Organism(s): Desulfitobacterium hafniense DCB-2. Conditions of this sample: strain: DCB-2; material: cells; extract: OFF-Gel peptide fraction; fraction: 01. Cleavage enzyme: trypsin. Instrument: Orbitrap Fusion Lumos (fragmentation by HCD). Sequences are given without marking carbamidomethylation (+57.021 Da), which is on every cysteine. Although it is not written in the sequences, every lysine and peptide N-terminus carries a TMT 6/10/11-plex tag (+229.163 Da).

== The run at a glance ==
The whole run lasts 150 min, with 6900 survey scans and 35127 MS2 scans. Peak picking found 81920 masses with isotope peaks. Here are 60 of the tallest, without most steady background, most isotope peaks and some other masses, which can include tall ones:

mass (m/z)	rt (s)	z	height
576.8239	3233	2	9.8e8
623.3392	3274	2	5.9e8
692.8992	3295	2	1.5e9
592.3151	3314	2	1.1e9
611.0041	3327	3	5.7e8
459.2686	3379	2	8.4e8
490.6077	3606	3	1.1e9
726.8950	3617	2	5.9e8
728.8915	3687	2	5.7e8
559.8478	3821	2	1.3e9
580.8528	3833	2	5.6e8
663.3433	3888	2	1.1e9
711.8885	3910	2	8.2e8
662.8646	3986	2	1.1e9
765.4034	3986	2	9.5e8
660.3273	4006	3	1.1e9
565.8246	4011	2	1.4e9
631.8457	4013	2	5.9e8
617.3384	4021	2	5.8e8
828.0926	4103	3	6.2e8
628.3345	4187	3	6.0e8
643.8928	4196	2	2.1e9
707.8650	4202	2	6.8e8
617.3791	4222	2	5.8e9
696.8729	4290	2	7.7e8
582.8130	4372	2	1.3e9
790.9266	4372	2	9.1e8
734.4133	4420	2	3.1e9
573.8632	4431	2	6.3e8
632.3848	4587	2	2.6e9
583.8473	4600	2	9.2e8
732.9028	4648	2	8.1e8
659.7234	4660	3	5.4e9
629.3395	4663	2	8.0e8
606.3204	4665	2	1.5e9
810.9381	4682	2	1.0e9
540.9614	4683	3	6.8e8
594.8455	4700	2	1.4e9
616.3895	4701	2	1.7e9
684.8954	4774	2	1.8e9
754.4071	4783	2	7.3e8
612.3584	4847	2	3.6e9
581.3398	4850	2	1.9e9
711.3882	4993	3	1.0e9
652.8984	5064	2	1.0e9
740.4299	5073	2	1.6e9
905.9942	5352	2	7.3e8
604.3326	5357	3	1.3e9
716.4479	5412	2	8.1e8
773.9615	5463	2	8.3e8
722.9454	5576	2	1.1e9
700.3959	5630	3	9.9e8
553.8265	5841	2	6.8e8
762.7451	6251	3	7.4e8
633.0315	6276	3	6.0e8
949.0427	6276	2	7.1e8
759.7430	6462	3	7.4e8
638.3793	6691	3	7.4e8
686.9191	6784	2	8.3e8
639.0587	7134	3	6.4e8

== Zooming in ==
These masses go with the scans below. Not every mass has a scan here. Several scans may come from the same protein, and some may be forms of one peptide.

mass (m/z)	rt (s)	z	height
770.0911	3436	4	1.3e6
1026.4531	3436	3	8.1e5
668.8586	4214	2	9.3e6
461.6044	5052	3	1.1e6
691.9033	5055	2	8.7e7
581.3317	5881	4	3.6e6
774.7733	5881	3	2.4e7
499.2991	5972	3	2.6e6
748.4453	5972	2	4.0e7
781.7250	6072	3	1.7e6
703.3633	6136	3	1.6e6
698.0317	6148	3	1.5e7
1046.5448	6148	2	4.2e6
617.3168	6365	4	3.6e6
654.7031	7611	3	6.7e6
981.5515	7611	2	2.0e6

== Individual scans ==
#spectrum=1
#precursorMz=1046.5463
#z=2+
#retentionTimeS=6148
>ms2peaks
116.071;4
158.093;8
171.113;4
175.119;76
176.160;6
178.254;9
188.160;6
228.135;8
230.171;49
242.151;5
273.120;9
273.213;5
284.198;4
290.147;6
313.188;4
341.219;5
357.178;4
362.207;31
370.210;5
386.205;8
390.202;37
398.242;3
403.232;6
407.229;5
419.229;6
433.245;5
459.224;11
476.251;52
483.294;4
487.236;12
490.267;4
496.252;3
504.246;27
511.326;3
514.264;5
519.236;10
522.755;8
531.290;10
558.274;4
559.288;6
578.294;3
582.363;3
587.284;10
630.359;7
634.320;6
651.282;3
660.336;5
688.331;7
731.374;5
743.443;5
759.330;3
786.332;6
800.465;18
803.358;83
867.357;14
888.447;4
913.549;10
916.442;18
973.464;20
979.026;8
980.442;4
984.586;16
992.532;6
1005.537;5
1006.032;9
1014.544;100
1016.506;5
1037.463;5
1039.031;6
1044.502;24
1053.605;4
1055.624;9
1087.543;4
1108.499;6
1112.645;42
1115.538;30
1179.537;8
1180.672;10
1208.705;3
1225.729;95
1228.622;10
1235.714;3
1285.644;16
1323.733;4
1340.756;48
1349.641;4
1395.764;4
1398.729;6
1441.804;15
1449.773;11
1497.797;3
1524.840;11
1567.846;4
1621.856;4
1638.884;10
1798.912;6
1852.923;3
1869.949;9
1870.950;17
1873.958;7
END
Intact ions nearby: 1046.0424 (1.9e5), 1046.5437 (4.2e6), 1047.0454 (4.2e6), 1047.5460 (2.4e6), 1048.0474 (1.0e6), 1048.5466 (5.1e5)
Peptide matches:
  CNM[Oxidation]TDIGAAIGLVQLDR	99%
Protein: DegT/DnrJ/EryC1/StrS aminotransferase (Dhaf_1037, B8FZM3)
Peak labels:
| m/z | ion |
|---|---|
| 158.093 | y1-NH3 |
| 171.113 | int IG |
| 175.119 | y1 |
| 228.135 | int VQ |
| 230.171 | cleaved tag |
| 242.151 | int QL |
| 273.120 | y2-NH3 |
| 284.198 | int IGL |
| 290.147 | y2 |
| 313.188 | int IGAA |
| 341.219 | int LVQ |
| 357.178 | int QLD |
| 362.207 | a1 |
| 386.205 | y3-NH3 |
| 390.202 | b1 |
| 398.242 | int GLVQ |
| 403.232 | y3 |
| 476.251 | a2 |
| 504.246 | b2 |
| 514.264 | y4-NH3 |
| 531.290 | y4 |
| 587.284 | b3-CH4SO |
| 630.359 | y5 |
| 651.282 | b3 |
| 688.331 | b4-CH4SO |
| 743.443 | y6 |
| 800.465 | y7 |
| 803.358 | b5-CH4SO |
| 867.357 | b5 |
| 913.549 | y8 |
| 916.442 | b6-CH4SO |
| 973.464 | b7-CH4SO |
| 980.442 | b6 |
| 984.586 | y9 |
| 1014.544 | precursor-CH4SO++ |
| 1037.463 | b7 |
| 1044.502 | b8-CH4SO |
| 1055.624 | y10 |
| 1108.499 | b8 |
| 1112.645 | y11 |
| 1115.538 | b9-CH4SO |
| 1179.537 | b9 |
| 1208.705 | y12-NH3 |
| 1225.729 | y12 |
| 1228.622 | b10-CH4SO |
| 1285.644 | b11-CH4SO |
| 1323.733 | y13-NH3 |
| 1340.756 | y13 |
| 1349.641 | b11 |
| 1398.729 | b12-CH4SO |
| 1441.804 | y14 |
| 1497.797 | b13-CH4SO |
| 1524.840 | y15-CH4SO |
| 1638.884 | y16-CH4SO |

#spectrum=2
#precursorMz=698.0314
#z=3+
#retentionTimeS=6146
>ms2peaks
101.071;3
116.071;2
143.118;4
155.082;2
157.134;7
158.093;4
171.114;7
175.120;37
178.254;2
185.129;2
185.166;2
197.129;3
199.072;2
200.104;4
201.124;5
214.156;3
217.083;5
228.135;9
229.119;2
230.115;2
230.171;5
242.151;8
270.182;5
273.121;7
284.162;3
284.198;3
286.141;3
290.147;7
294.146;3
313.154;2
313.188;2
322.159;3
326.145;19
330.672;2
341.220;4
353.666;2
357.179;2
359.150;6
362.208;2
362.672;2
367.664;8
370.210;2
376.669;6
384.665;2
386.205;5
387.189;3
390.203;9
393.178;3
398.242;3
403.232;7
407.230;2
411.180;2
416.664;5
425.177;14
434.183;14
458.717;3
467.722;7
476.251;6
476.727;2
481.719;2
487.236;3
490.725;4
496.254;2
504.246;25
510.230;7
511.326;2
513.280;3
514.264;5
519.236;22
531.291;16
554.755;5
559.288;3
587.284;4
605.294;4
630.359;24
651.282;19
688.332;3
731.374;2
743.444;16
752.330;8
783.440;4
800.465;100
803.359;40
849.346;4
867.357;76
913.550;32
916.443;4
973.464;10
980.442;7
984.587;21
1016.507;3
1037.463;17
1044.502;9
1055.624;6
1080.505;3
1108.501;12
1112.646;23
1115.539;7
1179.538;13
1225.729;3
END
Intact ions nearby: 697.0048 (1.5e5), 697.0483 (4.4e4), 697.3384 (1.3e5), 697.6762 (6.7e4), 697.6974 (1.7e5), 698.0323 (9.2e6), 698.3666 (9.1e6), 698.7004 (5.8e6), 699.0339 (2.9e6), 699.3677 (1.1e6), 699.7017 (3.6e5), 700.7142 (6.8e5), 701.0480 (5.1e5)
Same neutral mass as scan 1, at another charge and at about the same time. Recurring here: that scan's y5, y6, y7, y8, y9, y10, y11 and y12.
Peptide matches:
  CNM[Oxidation]TDIGAAIGLVQLDR	99%
Protein: DegT/DnrJ/EryC1/StrS aminotransferase (Dhaf_1037, B8FZM3)
Peak labels:
| m/z | ion |
|---|---|
| 101.071 | imm. Q |
| 143.118 | int IG-CO |
| 157.134 | int AI-CO |
| 158.093 | y1-NH3 |
| 171.114 | int IG |
| 175.120 | y1 |
| 185.129 | int AI |
| 199.072 | int TD-H2O |
| 200.104 | int GAA |
| 201.124 | int DI-CO |
| 214.156 | int QL-CO |
| 217.083 | int TD |
| 228.135 | int VQ |
| 229.119 | int DI |
| 230.171 | cleaved tag |
| 242.151 | int QL |
| 270.182 | int GLV |
| 273.121 | y2-NH3 |
| 284.198 | int IGL |
| 286.141 | int DIG |
| 290.147 | y2 |
| 313.188 | int IGAA |
| 341.220 | int LVQ |
| 357.179 | int QLD |
| 362.208 | a1 |
| 386.205 | y3-NH3 |
| 387.189 | int TDIG |
| 390.203 | b1 |
| 398.242 | int GLVQ |
| 403.232 | y3 |
| 476.251 | a2 |
| 504.246 | b2 |
| 513.280 | y4-H2O |
| 514.264 | y4-NH3 |
| 531.291 | y4 |
| 587.284 | b3-CH4SO |
| 630.359 | y5 |
| 651.282 | b3 |
| 688.332 | b4-CH4SO |
| 743.444 | y6 |
| 752.330 | b4 |
| 783.440 | y7-NH3 |
| 800.465 | y7 |
| 803.359 | b5-CH4SO |
| 849.346 | b5-H2O |
| 867.357 | b5 |
| 913.550 | y8 |
| 916.443 | b6-CH4SO |
| 973.464 | b7-CH4SO |
| 980.442 | b6 |
| 984.587 | y9 |
| 1037.463 | b7 |
| 1044.502 | b8-CH4SO |
| 1055.624 | y10 |
| 1080.505 | a8 |
| 1108.501 | b8 |
| 1112.646 | y11 |
| 1115.539 | b9-CH4SO |
| 1179.538 | b9 |
| 1225.729 | y12 |

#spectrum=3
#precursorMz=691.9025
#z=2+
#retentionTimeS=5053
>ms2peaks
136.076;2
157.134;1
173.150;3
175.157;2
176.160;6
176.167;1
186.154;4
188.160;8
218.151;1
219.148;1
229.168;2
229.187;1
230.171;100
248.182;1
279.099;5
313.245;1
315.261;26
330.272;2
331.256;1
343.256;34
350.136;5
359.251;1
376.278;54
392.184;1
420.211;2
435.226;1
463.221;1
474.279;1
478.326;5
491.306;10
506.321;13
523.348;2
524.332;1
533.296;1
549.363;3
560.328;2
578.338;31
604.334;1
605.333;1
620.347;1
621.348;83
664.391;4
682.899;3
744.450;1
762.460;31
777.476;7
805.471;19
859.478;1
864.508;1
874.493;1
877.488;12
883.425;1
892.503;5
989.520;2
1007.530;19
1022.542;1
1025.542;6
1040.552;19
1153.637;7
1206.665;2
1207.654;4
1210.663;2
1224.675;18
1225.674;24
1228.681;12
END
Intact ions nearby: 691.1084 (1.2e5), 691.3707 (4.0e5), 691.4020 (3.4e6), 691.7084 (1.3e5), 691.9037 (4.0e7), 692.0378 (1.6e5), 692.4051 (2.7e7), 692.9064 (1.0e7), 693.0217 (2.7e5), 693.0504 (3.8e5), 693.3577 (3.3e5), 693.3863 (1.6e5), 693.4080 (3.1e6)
Peptide matches:
  LYDAISDK	99%
Protein: DegT/DnrJ/EryC1/StrS aminotransferase (Dhaf_1037, B8FZM3)
Peak labels:
| m/z | ion |
|---|---|
| 136.076 | imm. Y |
| 230.171 | cleaved tag |
| 279.099 | int YD |
| 315.261 | a1 |
| 343.256 | b1 |
| 350.136 | int YDA |
| 359.251 | y1-NH3 |
| 376.278 | y1 |
| 463.221 | int YDAI |
| 474.279 | y2-NH3 |
| 478.326 | a2 |
| 491.306 | y2 |
| 506.321 | b2 |
| 560.328 | y3-H2O |
| 578.338 | y3 |
| 621.348 | b3 |
| 682.899 | precursor-H2O++ |
| 744.450 | y5-H2O |
| 762.460 | y5 |
| 777.476 | a5 |
| 805.471 | b5 |
| 859.478 | y6-H2O |
| 864.508 | a6 |
| 874.493 | b6-H2O |
| 877.488 | y6 |
| 892.503 | b6 |
| 989.520 | b7-H2O |
| 1007.530 | b7 |
| 1022.542 | y7-H2O |
| 1040.552 | y7 |

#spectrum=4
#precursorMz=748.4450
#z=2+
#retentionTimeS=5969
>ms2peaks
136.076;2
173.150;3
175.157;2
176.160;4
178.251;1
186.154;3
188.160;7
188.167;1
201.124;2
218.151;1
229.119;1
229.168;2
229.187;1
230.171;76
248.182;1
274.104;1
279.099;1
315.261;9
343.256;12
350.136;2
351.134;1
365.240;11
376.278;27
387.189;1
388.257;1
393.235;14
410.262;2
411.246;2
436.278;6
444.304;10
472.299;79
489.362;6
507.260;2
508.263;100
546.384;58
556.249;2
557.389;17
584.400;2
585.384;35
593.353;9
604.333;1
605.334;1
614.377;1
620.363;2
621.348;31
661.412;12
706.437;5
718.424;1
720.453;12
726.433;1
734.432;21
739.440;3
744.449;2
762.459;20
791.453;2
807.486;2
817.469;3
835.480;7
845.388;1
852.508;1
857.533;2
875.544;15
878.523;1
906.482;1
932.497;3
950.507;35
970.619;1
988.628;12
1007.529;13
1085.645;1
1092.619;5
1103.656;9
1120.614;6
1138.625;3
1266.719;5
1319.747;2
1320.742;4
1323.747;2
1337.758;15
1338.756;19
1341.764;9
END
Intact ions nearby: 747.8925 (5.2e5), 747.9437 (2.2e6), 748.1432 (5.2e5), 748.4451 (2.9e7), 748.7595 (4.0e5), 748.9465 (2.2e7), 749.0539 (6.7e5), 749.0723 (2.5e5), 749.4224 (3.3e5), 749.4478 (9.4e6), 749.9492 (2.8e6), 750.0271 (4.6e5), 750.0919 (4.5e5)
Peptide matches:
  YDILTDGLK	99%
Protein: DegT/DnrJ/EryC1/StrS aminotransferase (Dhaf_1037, B8FZM3)
Peak labels:
| m/z | ion |
|---|---|
| 136.076 | imm. Y |
| 201.124 | int DI-CO |
| 229.119 | int DI |
| 230.171 | cleaved tag |
| 274.104 | int TDG |
| 365.240 | a1 |
| 376.278 | y1 |
| 387.189 | int LTDG |
| 393.235 | b1 |
| 489.362 | y2 |
| 508.263 | b2 |
| 546.384 | y3 |
| 593.353 | a3 |
| 621.348 | b3 |
| 661.412 | y4 |
| 706.437 | a4 |
| 734.432 | b4 |
| 739.440 | precursor-H2O++ |
| 744.449 | y5-H2O |
| 762.459 | y5 |
| 807.486 | a5 |
| 817.469 | b5-H2O |
| 835.480 | b5 |
| 857.533 | y6-H2O |
| 875.544 | y6 |
| 932.497 | b6-H2O |
| 950.507 | b6 |
| 970.619 | y7-H2O |
| 988.628 | y7 |
| 1007.529 | b7 |
| 1085.645 | y8-H2O |
| 1092.619 | a8 |
| 1103.656 | y8 |
| 1120.614 | b8 |

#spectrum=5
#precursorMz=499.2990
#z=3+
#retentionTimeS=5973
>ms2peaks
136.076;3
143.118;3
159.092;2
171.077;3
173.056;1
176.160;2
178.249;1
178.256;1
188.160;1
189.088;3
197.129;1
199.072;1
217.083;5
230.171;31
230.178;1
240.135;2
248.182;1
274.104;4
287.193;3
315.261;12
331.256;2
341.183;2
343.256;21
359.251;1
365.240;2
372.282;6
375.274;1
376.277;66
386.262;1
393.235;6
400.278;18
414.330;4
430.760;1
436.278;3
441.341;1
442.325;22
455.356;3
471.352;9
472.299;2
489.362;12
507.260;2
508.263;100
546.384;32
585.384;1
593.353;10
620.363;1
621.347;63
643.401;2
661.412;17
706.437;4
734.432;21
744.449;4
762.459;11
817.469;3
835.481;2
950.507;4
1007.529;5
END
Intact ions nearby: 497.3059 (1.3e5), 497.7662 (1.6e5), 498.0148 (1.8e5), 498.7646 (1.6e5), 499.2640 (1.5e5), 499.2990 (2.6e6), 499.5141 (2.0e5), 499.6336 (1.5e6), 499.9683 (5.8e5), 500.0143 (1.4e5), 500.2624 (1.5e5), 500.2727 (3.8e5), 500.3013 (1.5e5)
Same neutral mass as scan 4, at another charge and at about the same time. Shared peaks include scan 4's b5, b6, b7, y1, y2, y3, y4 and y5.
Peptide matches:
  YDILTDGLK	99%
Protein: DegT/DnrJ/EryC1/StrS aminotransferase (Dhaf_1037, B8FZM3)
Peak labels:
| m/z | ion |
|---|---|
| 136.076 | imm. Y |
| 173.056 | int DG |
| 189.088 | int TD-CO |
| 199.072 | int TD-H2O |
| 217.083 | int TD |
| 230.171 | cleaved tag |
| 274.104 | int TDG |
| 359.251 | y1-NH3 |
| 365.240 | a1 |
| 376.277 | y1 |
| 393.235 | b1 |
| 471.352 | y2-H2O |
| 489.362 | y2 |
| 508.263 | b2 |
| 546.384 | y3 |
| 593.353 | a3 |
| 621.347 | b3 |
| 643.401 | y4-H2O |
| 661.412 | y4 |
| 706.437 | a4 |
| 734.432 | b4 |
| 744.449 | y5-H2O |
| 762.459 | y5 |
| 817.469 | b5-H2O |
| 835.481 | b5 |
| 950.507 | b6 |
| 1007.529 | b7 |

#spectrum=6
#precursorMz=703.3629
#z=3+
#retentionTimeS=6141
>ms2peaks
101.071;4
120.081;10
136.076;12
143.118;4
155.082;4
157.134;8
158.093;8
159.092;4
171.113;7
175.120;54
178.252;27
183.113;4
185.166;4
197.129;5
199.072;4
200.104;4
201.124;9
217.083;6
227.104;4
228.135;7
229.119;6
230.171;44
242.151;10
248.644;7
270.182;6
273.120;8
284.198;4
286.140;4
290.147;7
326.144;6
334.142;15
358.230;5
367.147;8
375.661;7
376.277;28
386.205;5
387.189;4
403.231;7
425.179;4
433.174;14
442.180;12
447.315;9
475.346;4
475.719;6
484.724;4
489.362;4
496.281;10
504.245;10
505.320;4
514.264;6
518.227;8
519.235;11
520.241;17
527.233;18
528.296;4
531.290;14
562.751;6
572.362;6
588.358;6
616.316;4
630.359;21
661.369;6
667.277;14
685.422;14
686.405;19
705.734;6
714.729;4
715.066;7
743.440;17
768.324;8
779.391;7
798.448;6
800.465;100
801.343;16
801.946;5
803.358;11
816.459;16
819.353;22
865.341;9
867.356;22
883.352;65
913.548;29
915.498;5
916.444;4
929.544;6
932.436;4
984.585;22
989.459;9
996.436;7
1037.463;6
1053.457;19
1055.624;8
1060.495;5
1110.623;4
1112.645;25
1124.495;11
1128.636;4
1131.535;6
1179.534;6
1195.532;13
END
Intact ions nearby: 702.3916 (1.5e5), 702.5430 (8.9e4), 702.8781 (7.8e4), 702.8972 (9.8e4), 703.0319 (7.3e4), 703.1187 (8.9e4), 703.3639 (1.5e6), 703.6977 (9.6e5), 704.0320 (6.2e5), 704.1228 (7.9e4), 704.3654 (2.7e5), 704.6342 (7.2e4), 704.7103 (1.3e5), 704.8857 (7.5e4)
Against scan 1, this peptide measures about 15.99 Da heavier. The peaks in common include that scan's y4, y5, y6, y7, y8, y9, y10 and y11. Moved by the same mass: scan 1's b3 to 667.277, b5 to 883.352, b6 to 996.436, b7 to 1053.457, b8 to 1124.495.
Peptide matches:
  CNM[Dioxidation]TDIGAAIGLVQLDR	90%
Protein: DegT/DnrJ/EryC1/StrS aminotransferase (Dhaf_1037, B8FZM3)
Peak labels:
| m/z | ion |
|---|---|
| 101.071 | imm. Q |
| 143.118 | int IG-CO |
| 158.093 | y1-NH3 |
| 171.113 | int IG |
| 175.120 | y1 |
| 199.072 | int TD-H2O |
| 200.104 | int GAA |
| 201.124 | int DI-CO |
| 217.083 | int TD |
| 228.135 | int VQ |
| 229.119 | int DI |
| 230.171 | cleaved tag |
| 242.151 | int QL |
| 270.182 | int GLV |
| 273.120 | y2-NH3 |
| 284.198 | int IGL |
| 286.140 | int DIG |
| 290.147 | y2 |
| 386.205 | y3-NH3 |
| 387.189 | int TDIG |
| 403.231 | y3 |
| 504.245 | b2 |
| 514.264 | y4-NH3 |
| 531.290 | y4 |
| 630.359 | y5 |
| 667.277 | b3 |
| 743.440 | y6 |
| 768.324 | b4 |
| 800.465 | y7 |
| 865.341 | b5-H2O |
| 883.352 | b5 |
| 913.548 | y8 |
| 984.585 | y9 |
| 996.436 | b6 |
| 1053.457 | b7 |
| 1055.624 | y10 |
| 1112.645 | y11 |
| 1124.495 | b8 |
| 1195.532 | b9 |

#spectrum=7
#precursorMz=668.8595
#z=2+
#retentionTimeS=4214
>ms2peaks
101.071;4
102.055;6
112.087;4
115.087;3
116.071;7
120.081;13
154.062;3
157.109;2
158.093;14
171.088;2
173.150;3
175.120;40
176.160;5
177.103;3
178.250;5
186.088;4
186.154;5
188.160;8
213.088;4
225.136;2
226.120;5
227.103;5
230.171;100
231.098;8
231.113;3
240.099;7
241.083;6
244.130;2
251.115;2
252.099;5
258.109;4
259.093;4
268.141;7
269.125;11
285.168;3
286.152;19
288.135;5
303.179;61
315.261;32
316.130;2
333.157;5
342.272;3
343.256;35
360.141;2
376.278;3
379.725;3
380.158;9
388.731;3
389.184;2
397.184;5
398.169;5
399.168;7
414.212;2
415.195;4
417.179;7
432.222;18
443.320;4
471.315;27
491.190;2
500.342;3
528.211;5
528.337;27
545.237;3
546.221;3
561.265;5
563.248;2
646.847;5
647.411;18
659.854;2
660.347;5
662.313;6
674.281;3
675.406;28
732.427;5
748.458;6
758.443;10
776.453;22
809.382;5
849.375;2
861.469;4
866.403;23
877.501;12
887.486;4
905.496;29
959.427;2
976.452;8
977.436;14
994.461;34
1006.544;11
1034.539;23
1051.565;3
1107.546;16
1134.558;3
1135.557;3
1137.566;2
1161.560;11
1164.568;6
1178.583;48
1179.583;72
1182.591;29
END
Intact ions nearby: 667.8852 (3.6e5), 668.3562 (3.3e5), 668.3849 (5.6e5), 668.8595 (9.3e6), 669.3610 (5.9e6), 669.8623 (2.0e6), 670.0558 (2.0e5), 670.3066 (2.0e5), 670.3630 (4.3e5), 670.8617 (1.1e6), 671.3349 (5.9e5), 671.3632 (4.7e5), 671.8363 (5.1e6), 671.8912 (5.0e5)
Peptide matches:
  IQGFTEEQR	99%
Protein: DegT/DnrJ/EryC1/StrS aminotransferase (Dhaf_1037, B8FZM3)
Peak labels:
| m/z | ion |
|---|---|
| 101.071 | imm. Q |
| 102.055 | imm. E |
| 112.087 | imm. R-NH3 |
| 120.081 | imm. F |
| 157.109 | y1-H2O |
| 158.093 | y1-NH3 |
| 175.120 | y1 |
| 186.088 | int QG |
| 213.088 | int TE-H2O |
| 230.171 | cleaved tag |
| 231.098 | int TE |
| 240.099 | int EQ-H2O |
| 241.083 | int EE-H2O |
| 258.109 | int EQ |
| 259.093 | int EE |
| 285.168 | y2-H2O |
| 286.152 | y2-NH3 |
| 303.179 | y2 |
| 315.261 | a1 |
| 333.157 | int QGF |
| 343.256 | b1 |
| 360.141 | int TEE |
| 414.212 | y3-H2O |
| 415.195 | y3-NH3 |
| 432.222 | y3 |
| 443.320 | a2 |
| 471.315 | b2 |
| 500.342 | a3 |
| 528.337 | b3 |
| 561.265 | y4 |
| 647.411 | a4 |
| 659.854 | precursor-H2O++ |
| 660.347 | precursor-NH3++ |
| 662.313 | y5 |
| 675.406 | b4 |
| 748.458 | a5 |
| 758.443 | b5-H2O |
| 776.453 | b5 |
| 809.382 | y6 |
| 849.375 | y7-NH3 |
| 866.403 | y7 |
| 877.501 | a6 |
| 887.486 | b6-H2O |
| 905.496 | b6 |
| 976.452 | y8-H2O |
| 977.436 | y8-NH3 |
| 994.461 | y8 |
| 1006.544 | a7 |
| 1034.539 | b7 |

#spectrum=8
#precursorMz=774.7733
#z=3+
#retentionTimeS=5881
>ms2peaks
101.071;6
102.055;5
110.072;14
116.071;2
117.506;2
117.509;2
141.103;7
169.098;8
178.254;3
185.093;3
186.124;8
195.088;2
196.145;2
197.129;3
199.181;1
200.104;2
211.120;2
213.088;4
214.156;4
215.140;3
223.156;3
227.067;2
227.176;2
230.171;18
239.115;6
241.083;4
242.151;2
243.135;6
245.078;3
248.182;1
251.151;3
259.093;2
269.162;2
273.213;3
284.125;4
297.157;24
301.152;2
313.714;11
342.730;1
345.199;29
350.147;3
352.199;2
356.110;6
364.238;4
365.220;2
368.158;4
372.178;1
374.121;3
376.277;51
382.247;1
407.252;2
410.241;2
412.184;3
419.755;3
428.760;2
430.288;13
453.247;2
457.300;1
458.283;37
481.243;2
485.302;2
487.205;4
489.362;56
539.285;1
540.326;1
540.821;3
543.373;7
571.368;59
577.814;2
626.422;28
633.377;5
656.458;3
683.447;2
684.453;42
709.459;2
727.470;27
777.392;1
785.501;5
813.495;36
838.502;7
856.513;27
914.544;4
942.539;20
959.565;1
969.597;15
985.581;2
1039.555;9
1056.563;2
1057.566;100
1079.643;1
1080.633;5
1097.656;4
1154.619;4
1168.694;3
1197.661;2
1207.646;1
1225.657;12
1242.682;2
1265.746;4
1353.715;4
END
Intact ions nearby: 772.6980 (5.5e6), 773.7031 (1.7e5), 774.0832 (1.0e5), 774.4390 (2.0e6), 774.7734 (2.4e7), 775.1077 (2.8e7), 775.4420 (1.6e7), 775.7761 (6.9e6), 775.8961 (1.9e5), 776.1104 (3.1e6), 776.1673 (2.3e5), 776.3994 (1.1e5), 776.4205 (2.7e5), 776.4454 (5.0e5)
Peptide matches:
  DIILEEDPAQIETHLK	99%
Protein: Methyl-accepting chemotaxis sensory transducer (Dhaf_3774, B8FRN0)
Peak labels:
| m/z | ion |
|---|---|
| 101.071 | imm. Q |
| 102.055 | imm. E |
| 110.072 | imm. H |
| 141.103 | int PA-CO |
| 169.098 | int PA |
| 185.093 | int DP-CO |
| 199.181 | int II-CO |
| 200.104 | int AQ |
| 211.120 | int TH-CO |
| 213.088 | int DP |
| 214.156 | int QI-CO |
| 215.140 | int LE-CO |
| 223.156 | int HL-CO |
| 227.067 | int ED-H2O |
| 227.176 | int II |
| 230.171 | cleaved tag |
| 239.115 | int TH |
| 241.083 | int EE-H2O |
| 242.151 | int QI |
| 243.135 | int LE |
| 245.078 | int ED |
| 251.151 | int HL |
| 259.093 | int EE |
| 284.125 | int DPA |
| 297.157 | int PAQ |
| 313.714 | y3++ |
| 345.199 | b1 |
| 350.147 | int ETH-H2O |
| 352.199 | int THL |
| 356.110 | int EED-H2O |
| 364.238 | y4++ |
| 368.158 | int ETH |
| 372.178 | int LEE |
| 374.121 | int EED |
| 376.277 | y1 |
| 410.241 | int PAQI |
| 412.184 | int DPAQ |
| 419.755 | y5-H2O++ |
| 428.760 | y5++ |
| 430.288 | a2 |
| 458.283 | b2 |
| 481.243 | int IETH |
| 485.302 | y6++ |
| 487.205 | int LEED |
| 489.362 | y2 |
| 539.285 | int PAQIE |
| 540.326 | y7-H2O++ |
| 540.821 | y7-NH3++ |
| 543.373 | a3 |
| 571.368 | b3 |
| 626.422 | y3 |
| 633.377 | y9++ |
| 656.458 | a4 |
| 684.453 | b4 |
| 709.459 | y4-H2O |
| 727.470 | y4 |
| 785.501 | a5 |
| 813.495 | b5 |
| 838.502 | y5-H2O |
| 856.513 | y5 |
| 914.544 | a6 |
| 942.539 | b6 |
| 969.597 | y6 |
| 1039.555 | b7-H2O |
| 1057.566 | b7 |
| 1079.643 | y7-H2O |
| 1080.633 | y7-NH3 |
| 1097.656 | y7 |
| 1154.619 | b8 |
| 1168.694 | y8 |
| 1197.661 | a9 |
| 1207.646 | b9-H2O |
| 1225.657 | b9 |
| 1265.746 | y9 |
| 1353.715 | b10 |

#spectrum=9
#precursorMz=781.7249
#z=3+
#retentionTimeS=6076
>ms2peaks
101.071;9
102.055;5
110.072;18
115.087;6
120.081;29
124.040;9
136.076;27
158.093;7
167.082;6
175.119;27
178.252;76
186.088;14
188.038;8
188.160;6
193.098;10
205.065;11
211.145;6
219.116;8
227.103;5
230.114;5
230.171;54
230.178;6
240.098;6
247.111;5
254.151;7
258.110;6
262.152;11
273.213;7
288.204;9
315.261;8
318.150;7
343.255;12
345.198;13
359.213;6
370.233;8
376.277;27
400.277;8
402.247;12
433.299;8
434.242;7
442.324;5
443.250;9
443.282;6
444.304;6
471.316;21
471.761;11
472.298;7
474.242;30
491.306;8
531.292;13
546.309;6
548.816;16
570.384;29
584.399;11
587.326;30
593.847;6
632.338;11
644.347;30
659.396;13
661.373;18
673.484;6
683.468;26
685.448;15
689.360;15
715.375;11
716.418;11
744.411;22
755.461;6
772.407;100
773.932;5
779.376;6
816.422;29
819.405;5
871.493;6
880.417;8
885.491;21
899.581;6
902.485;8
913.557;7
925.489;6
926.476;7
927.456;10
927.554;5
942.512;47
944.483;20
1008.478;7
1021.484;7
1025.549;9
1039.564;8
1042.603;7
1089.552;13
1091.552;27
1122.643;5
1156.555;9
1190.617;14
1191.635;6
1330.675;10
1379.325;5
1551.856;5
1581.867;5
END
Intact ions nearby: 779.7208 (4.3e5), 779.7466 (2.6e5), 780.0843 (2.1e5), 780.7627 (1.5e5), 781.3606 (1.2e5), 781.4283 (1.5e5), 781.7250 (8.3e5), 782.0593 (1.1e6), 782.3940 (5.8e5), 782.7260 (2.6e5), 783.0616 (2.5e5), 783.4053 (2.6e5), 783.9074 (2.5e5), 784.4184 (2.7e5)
Peptide matches:
  DEIGQLGM[Oxidation]VFQTM[Oxidation]TENIR	99%
Protein: Methyl-accepting chemotaxis sensory transducer (Dhaf_3774, B8FRN0)
Peak labels:
| m/z | ion |
|---|---|
| 101.071 | imm. Q |
| 102.055 | imm. E |
| 120.081 | imm. F |
| 158.093 | y1-NH3 |
| 175.119 | y1 |
| 230.171 | cleaved tag |
| 288.204 | y2 |
| 318.150 | int LGM[Oxidation] |
| 345.198 | b1 |
| 402.247 | y3 |
| 474.242 | b2 |
| 531.292 | y4 |
| 587.326 | b3 |
| 632.338 | y5 |
| 644.347 | b4 |
| 715.375 | y6-CH4SO |
| 744.411 | a5 |
| 772.407 | b5 |
| 779.376 | y6 |
| 816.422 | y7-CH4SO |
| 880.417 | y7 |
| 885.491 | b6 |
| 925.489 | b7-NH3 |
| 942.512 | b7 |
| 944.483 | y8-CH4SO |
| 1008.478 | y8 |
| 1025.549 | b8-CH4SO |
| 1089.552 | b8 |
| 1091.552 | y9-CH4SO |
| 1190.617 | y10-CH4SO |

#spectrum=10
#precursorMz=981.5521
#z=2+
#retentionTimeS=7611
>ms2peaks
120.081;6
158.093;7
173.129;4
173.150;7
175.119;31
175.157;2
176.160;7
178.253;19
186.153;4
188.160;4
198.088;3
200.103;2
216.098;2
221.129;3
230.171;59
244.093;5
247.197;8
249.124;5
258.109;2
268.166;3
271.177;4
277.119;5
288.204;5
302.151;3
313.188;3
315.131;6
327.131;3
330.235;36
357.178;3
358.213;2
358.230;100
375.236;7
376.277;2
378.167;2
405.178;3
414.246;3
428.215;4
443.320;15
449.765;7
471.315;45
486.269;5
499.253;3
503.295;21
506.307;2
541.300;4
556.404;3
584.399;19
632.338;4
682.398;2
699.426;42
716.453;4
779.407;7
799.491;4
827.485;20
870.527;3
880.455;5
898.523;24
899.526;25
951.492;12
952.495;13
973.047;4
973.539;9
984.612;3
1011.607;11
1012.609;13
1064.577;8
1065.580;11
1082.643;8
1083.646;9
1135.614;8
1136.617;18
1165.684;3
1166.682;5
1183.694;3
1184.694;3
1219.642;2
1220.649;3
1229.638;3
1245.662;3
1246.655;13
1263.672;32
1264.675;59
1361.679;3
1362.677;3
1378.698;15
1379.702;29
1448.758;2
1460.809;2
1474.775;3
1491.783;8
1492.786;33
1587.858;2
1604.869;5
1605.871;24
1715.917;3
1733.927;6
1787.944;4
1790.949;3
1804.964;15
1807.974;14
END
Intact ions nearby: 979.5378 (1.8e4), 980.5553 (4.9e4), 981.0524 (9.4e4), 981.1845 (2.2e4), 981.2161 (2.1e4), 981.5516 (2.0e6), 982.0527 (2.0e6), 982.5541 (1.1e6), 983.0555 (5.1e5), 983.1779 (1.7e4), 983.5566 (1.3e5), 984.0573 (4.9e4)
Peptide matches:
  QIIDQALATFEQSLR	99%
Protein: Methyl-accepting chemotaxis sensory transducer (Dhaf_3774, B8FRN0)
Peak labels:
| m/z | ion |
|---|---|
| 120.081 | imm. F |
| 158.093 | y1-NH3 |
| 175.119 | y1 |
| 198.088 | int QS-H2O |
| 200.103 | int QA |
| 216.098 | int QS |
| 221.129 | int TF-CO |
| 230.171 | cleaved tag |
| 244.093 | int DQ |
| 249.124 | int TF |
| 258.109 | int EQ |
| 271.177 | y2-NH3 |
| 277.119 | int FE |
| 288.204 | y2 |
| 313.188 | int QAL |
| 315.131 | int DQA |
| 330.235 | a1 |
| 357.178 | int IDQ |
| 358.213 | y3-NH3 |
| 358.230 | b1 |
| 375.236 | y3 |
| 378.167 | int TFE |
| 405.178 | int FEQ |
| 428.215 | int IDQA |
| 443.320 | a2 |
| 471.315 | b2 |
| 486.269 | y4-NH3 |
| 503.295 | y4 |
| 556.404 | a3 |
| 584.399 | b3 |
| 632.338 | y5 |
| 682.398 | b4-NH3 |
| 699.426 | b4 |
| 779.407 | y6 |
| 799.491 | a5 |
| 827.485 | b5 |
| 870.527 | a6 |
| 880.455 | y7 |
| 898.523 | b6 |
| 899.526 | b6 isotope |
| 951.492 | y8 |
| 952.495 | y8 isotope |
| 1011.607 | b7 |
| 1012.609 | b7 isotope |
| 1064.577 | y9 |
| 1082.643 | b8 |
| 1083.646 | b8 isotope |
| 1135.614 | y10 |
| 1165.684 | b9-H2O |
| 1183.694 | b9 |
| 1184.694 | b9 isotope |
| 1245.662 | y11-H2O |
| 1246.655 | y11-NH3 |
| 1263.672 | y11 |
| 1361.679 | y12-NH3 |
| 1362.677 | y12-NH3 isotope |
| 1378.698 | y12 |
| 1491.783 | y13 |
| 1587.858 | b12 |
| 1604.869 | y14 |

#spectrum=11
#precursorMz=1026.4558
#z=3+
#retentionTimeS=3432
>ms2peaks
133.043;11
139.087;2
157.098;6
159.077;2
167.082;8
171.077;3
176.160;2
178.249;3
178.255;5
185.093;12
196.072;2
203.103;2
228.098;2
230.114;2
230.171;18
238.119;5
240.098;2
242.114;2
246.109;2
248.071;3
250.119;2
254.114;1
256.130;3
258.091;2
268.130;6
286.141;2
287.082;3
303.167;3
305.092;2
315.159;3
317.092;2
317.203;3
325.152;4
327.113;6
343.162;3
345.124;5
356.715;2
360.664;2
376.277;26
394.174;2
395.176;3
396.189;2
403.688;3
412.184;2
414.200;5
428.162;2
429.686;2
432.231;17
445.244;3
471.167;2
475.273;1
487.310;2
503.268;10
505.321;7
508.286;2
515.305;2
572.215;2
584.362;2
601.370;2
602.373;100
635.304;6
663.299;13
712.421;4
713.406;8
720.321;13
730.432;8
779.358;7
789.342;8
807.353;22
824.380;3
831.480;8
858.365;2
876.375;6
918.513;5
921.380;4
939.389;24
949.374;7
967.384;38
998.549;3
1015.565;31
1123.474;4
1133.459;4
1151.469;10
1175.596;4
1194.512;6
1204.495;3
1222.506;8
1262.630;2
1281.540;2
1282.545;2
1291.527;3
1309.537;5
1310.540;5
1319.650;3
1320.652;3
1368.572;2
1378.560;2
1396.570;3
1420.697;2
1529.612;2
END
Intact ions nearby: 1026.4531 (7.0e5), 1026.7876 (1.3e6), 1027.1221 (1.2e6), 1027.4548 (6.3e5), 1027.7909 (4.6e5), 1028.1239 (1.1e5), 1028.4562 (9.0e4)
Peptide matches:
  SDACGSCPSASSCTTGSCPSTQPEK	99%
Protein: Iron-sulfur cluster carrier protein (Dhaf_3049, B8G011)
Peak labels:
| m/z | ion |
|---|---|
| 133.043 | imm. C(cam) |
| 157.098 | int PS-CO |
| 159.077 | int SA |
| 167.082 | int PS-H2O |
| 185.093 | int PS |
| 203.103 | int TT |
| 228.098 | int SAS-H2O |
| 230.114 | int TQ |
| 230.171 | cleaved tag |
| 238.119 | int PSA-H2O |
| 246.109 | int SAS |
| 248.071 | int SC |
| 256.130 | int PSA |
| 258.091 | int CP |
| 268.130 | int PST-H2O |
| 286.141 | int PST |
| 287.082 | int CGS-H2O |
| 305.092 | int CGS |
| 317.203 | b1 |
| 327.113 | int SCP-H2O |
| 343.162 | int PSAS |
| 345.124 | int SCP |
| 356.715 | y4-H2O++ |
| 376.277 | y1 |
| 414.200 | int PSTQ |
| 432.231 | b2 |
| 475.273 | a3 |
| 487.310 | y2-H2O |
| 503.268 | b3 |
| 505.321 | y2 |
| 508.286 | y7++ |
| 584.362 | y3-H2O |
| 602.373 | y3 |
| 635.304 | a4 |
| 663.299 | b4 |
| 712.421 | y4-H2O |
| 713.406 | y4-NH3 |
| 720.321 | b5 |
| 730.432 | y4 |
| 779.358 | a6 |
| 789.342 | b6-H2O |
| 807.353 | b6 |
| 831.480 | y5 |
| 918.513 | y6 |
| 939.389 | a7 |
| 949.374 | b7-H2O |
| 967.384 | b7 |
| 1015.565 | y7 |
| 1123.474 | a9 |
| 1133.459 | b9-H2O |
| 1151.469 | b9 |
| 1175.596 | y8 |
| 1194.512 | a10 |
| 1204.495 | b10-H2O |
| 1222.506 | b10 |
| 1262.630 | y9 |
| 1281.540 | a11 |
| 1282.545 | a11 isotope |
| 1291.527 | b11-H2O |
| 1309.537 | b11 |
| 1310.540 | b11 isotope |
| 1319.650 | y10 |
| 1320.652 | y10 isotope |
| 1368.572 | a12 |
| 1378.560 | b12-H2O |
| 1396.570 | b12 |
| 1420.697 | y11 |

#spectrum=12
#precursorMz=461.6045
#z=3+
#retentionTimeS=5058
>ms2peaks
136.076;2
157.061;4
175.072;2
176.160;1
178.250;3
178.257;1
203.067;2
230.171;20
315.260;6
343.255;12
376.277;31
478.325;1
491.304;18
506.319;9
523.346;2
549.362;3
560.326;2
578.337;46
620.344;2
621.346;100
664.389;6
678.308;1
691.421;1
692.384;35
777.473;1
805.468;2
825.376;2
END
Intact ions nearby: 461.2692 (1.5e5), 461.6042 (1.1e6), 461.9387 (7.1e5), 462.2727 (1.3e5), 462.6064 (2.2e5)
The same neutral mass as scan 3, in a different charge state and at about the same time. Recurring here: that scan's b1, b2, b3, b5, y1, y2 and y3.
Peptide matches:
  LYDAISDK	99%
Protein: DegT/DnrJ/EryC1/StrS aminotransferase (Dhaf_1037, B8FZM3)
Peak labels:
| m/z | ion |
|---|---|
| 136.076 | imm. Y |
| 175.072 | int SD-CO |
| 203.067 | int SD |
| 230.171 | cleaved tag |
| 315.260 | a1 |
| 343.255 | b1 |
| 376.277 | y1 |
| 478.325 | a2 |
| 491.304 | y2 |
| 506.319 | b2 |
| 560.326 | y3-H2O |
| 578.337 | y3 |
| 621.346 | b3 |
| 664.389 | a4 |
| 691.421 | y4 |
| 692.384 | b4 |
| 777.473 | a5 |
| 805.468 | b5 |

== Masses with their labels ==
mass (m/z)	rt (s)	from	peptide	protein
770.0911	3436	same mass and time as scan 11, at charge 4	SDACGSCPSASSCTTGSCPSTQPEK	Iron-sulfur cluster carrier protein (B8G011)
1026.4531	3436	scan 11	SDACGSCPSASSCTTGSCPSTQPEK	Iron-sulfur cluster carrier protein (B8G011)
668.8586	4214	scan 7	IQGFTEEQR	DegT/DnrJ/EryC1/StrS aminotransferase (B8FZM3)
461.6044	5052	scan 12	LYDAISDK	DegT/DnrJ/EryC1/StrS aminotransferase (B8FZM3)
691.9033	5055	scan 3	LYDAISDK	DegT/DnrJ/EryC1/StrS aminotransferase (B8FZM3)
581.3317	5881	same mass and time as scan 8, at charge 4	DIILEEDPAQIETHLK	Methyl-accepting chemotaxis sensory transducer (B8FRN0)
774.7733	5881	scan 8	DIILEEDPAQIETHLK	Methyl-accepting chemotaxis sensory transducer (B8FRN0)
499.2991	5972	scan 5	YDILTDGLK	DegT/DnrJ/EryC1/StrS aminotransferase (B8FZM3)
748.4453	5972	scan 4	YDILTDGLK	DegT/DnrJ/EryC1/StrS aminotransferase (B8FZM3)
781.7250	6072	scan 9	DEIGQLGM[Oxidation]VFQTM[Oxidation]TENIR	Methyl-accepting chemotaxis sensory transducer (B8FRN0)
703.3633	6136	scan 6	CNM[Dioxidation]TDIGAAIGLVQLDR	DegT/DnrJ/EryC1/StrS aminotransferase (B8FZM3)
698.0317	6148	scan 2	CNM[Oxidation]TDIGAAIGLVQLDR	DegT/DnrJ/EryC1/StrS aminotransferase (B8FZM3)
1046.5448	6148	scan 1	CNM[Oxidation]TDIGAAIGLVQLDR	DegT/DnrJ/EryC1/StrS aminotransferase (B8FZM3)
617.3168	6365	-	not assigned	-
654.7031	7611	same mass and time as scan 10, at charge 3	QIIDQALATFEQSLR	Methyl-accepting chemotaxis sensory transducer (B8FRN0)
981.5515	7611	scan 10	QIIDQALATFEQSLR	Methyl-accepting chemotaxis sensory transducer (B8FRN0)

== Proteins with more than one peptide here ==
- Scans 1, 2, 3, 4, 5, 6, 7 and 12: 4 peptides of DegT/DnrJ/EryC1/StrS aminotransferase (Dhaf_1037, B8FZM3). These scans cover residues 115-122, 233-258 and 304-312 of its 389 residues.
- Scans 8, 9 and 10: 3 peptides of Methyl-accepting chemotaxis sensory transducer (Dhaf_3774, B8FRN0). These scans cover residues 72-87, 94-108 and 247-264 of its 574 residues.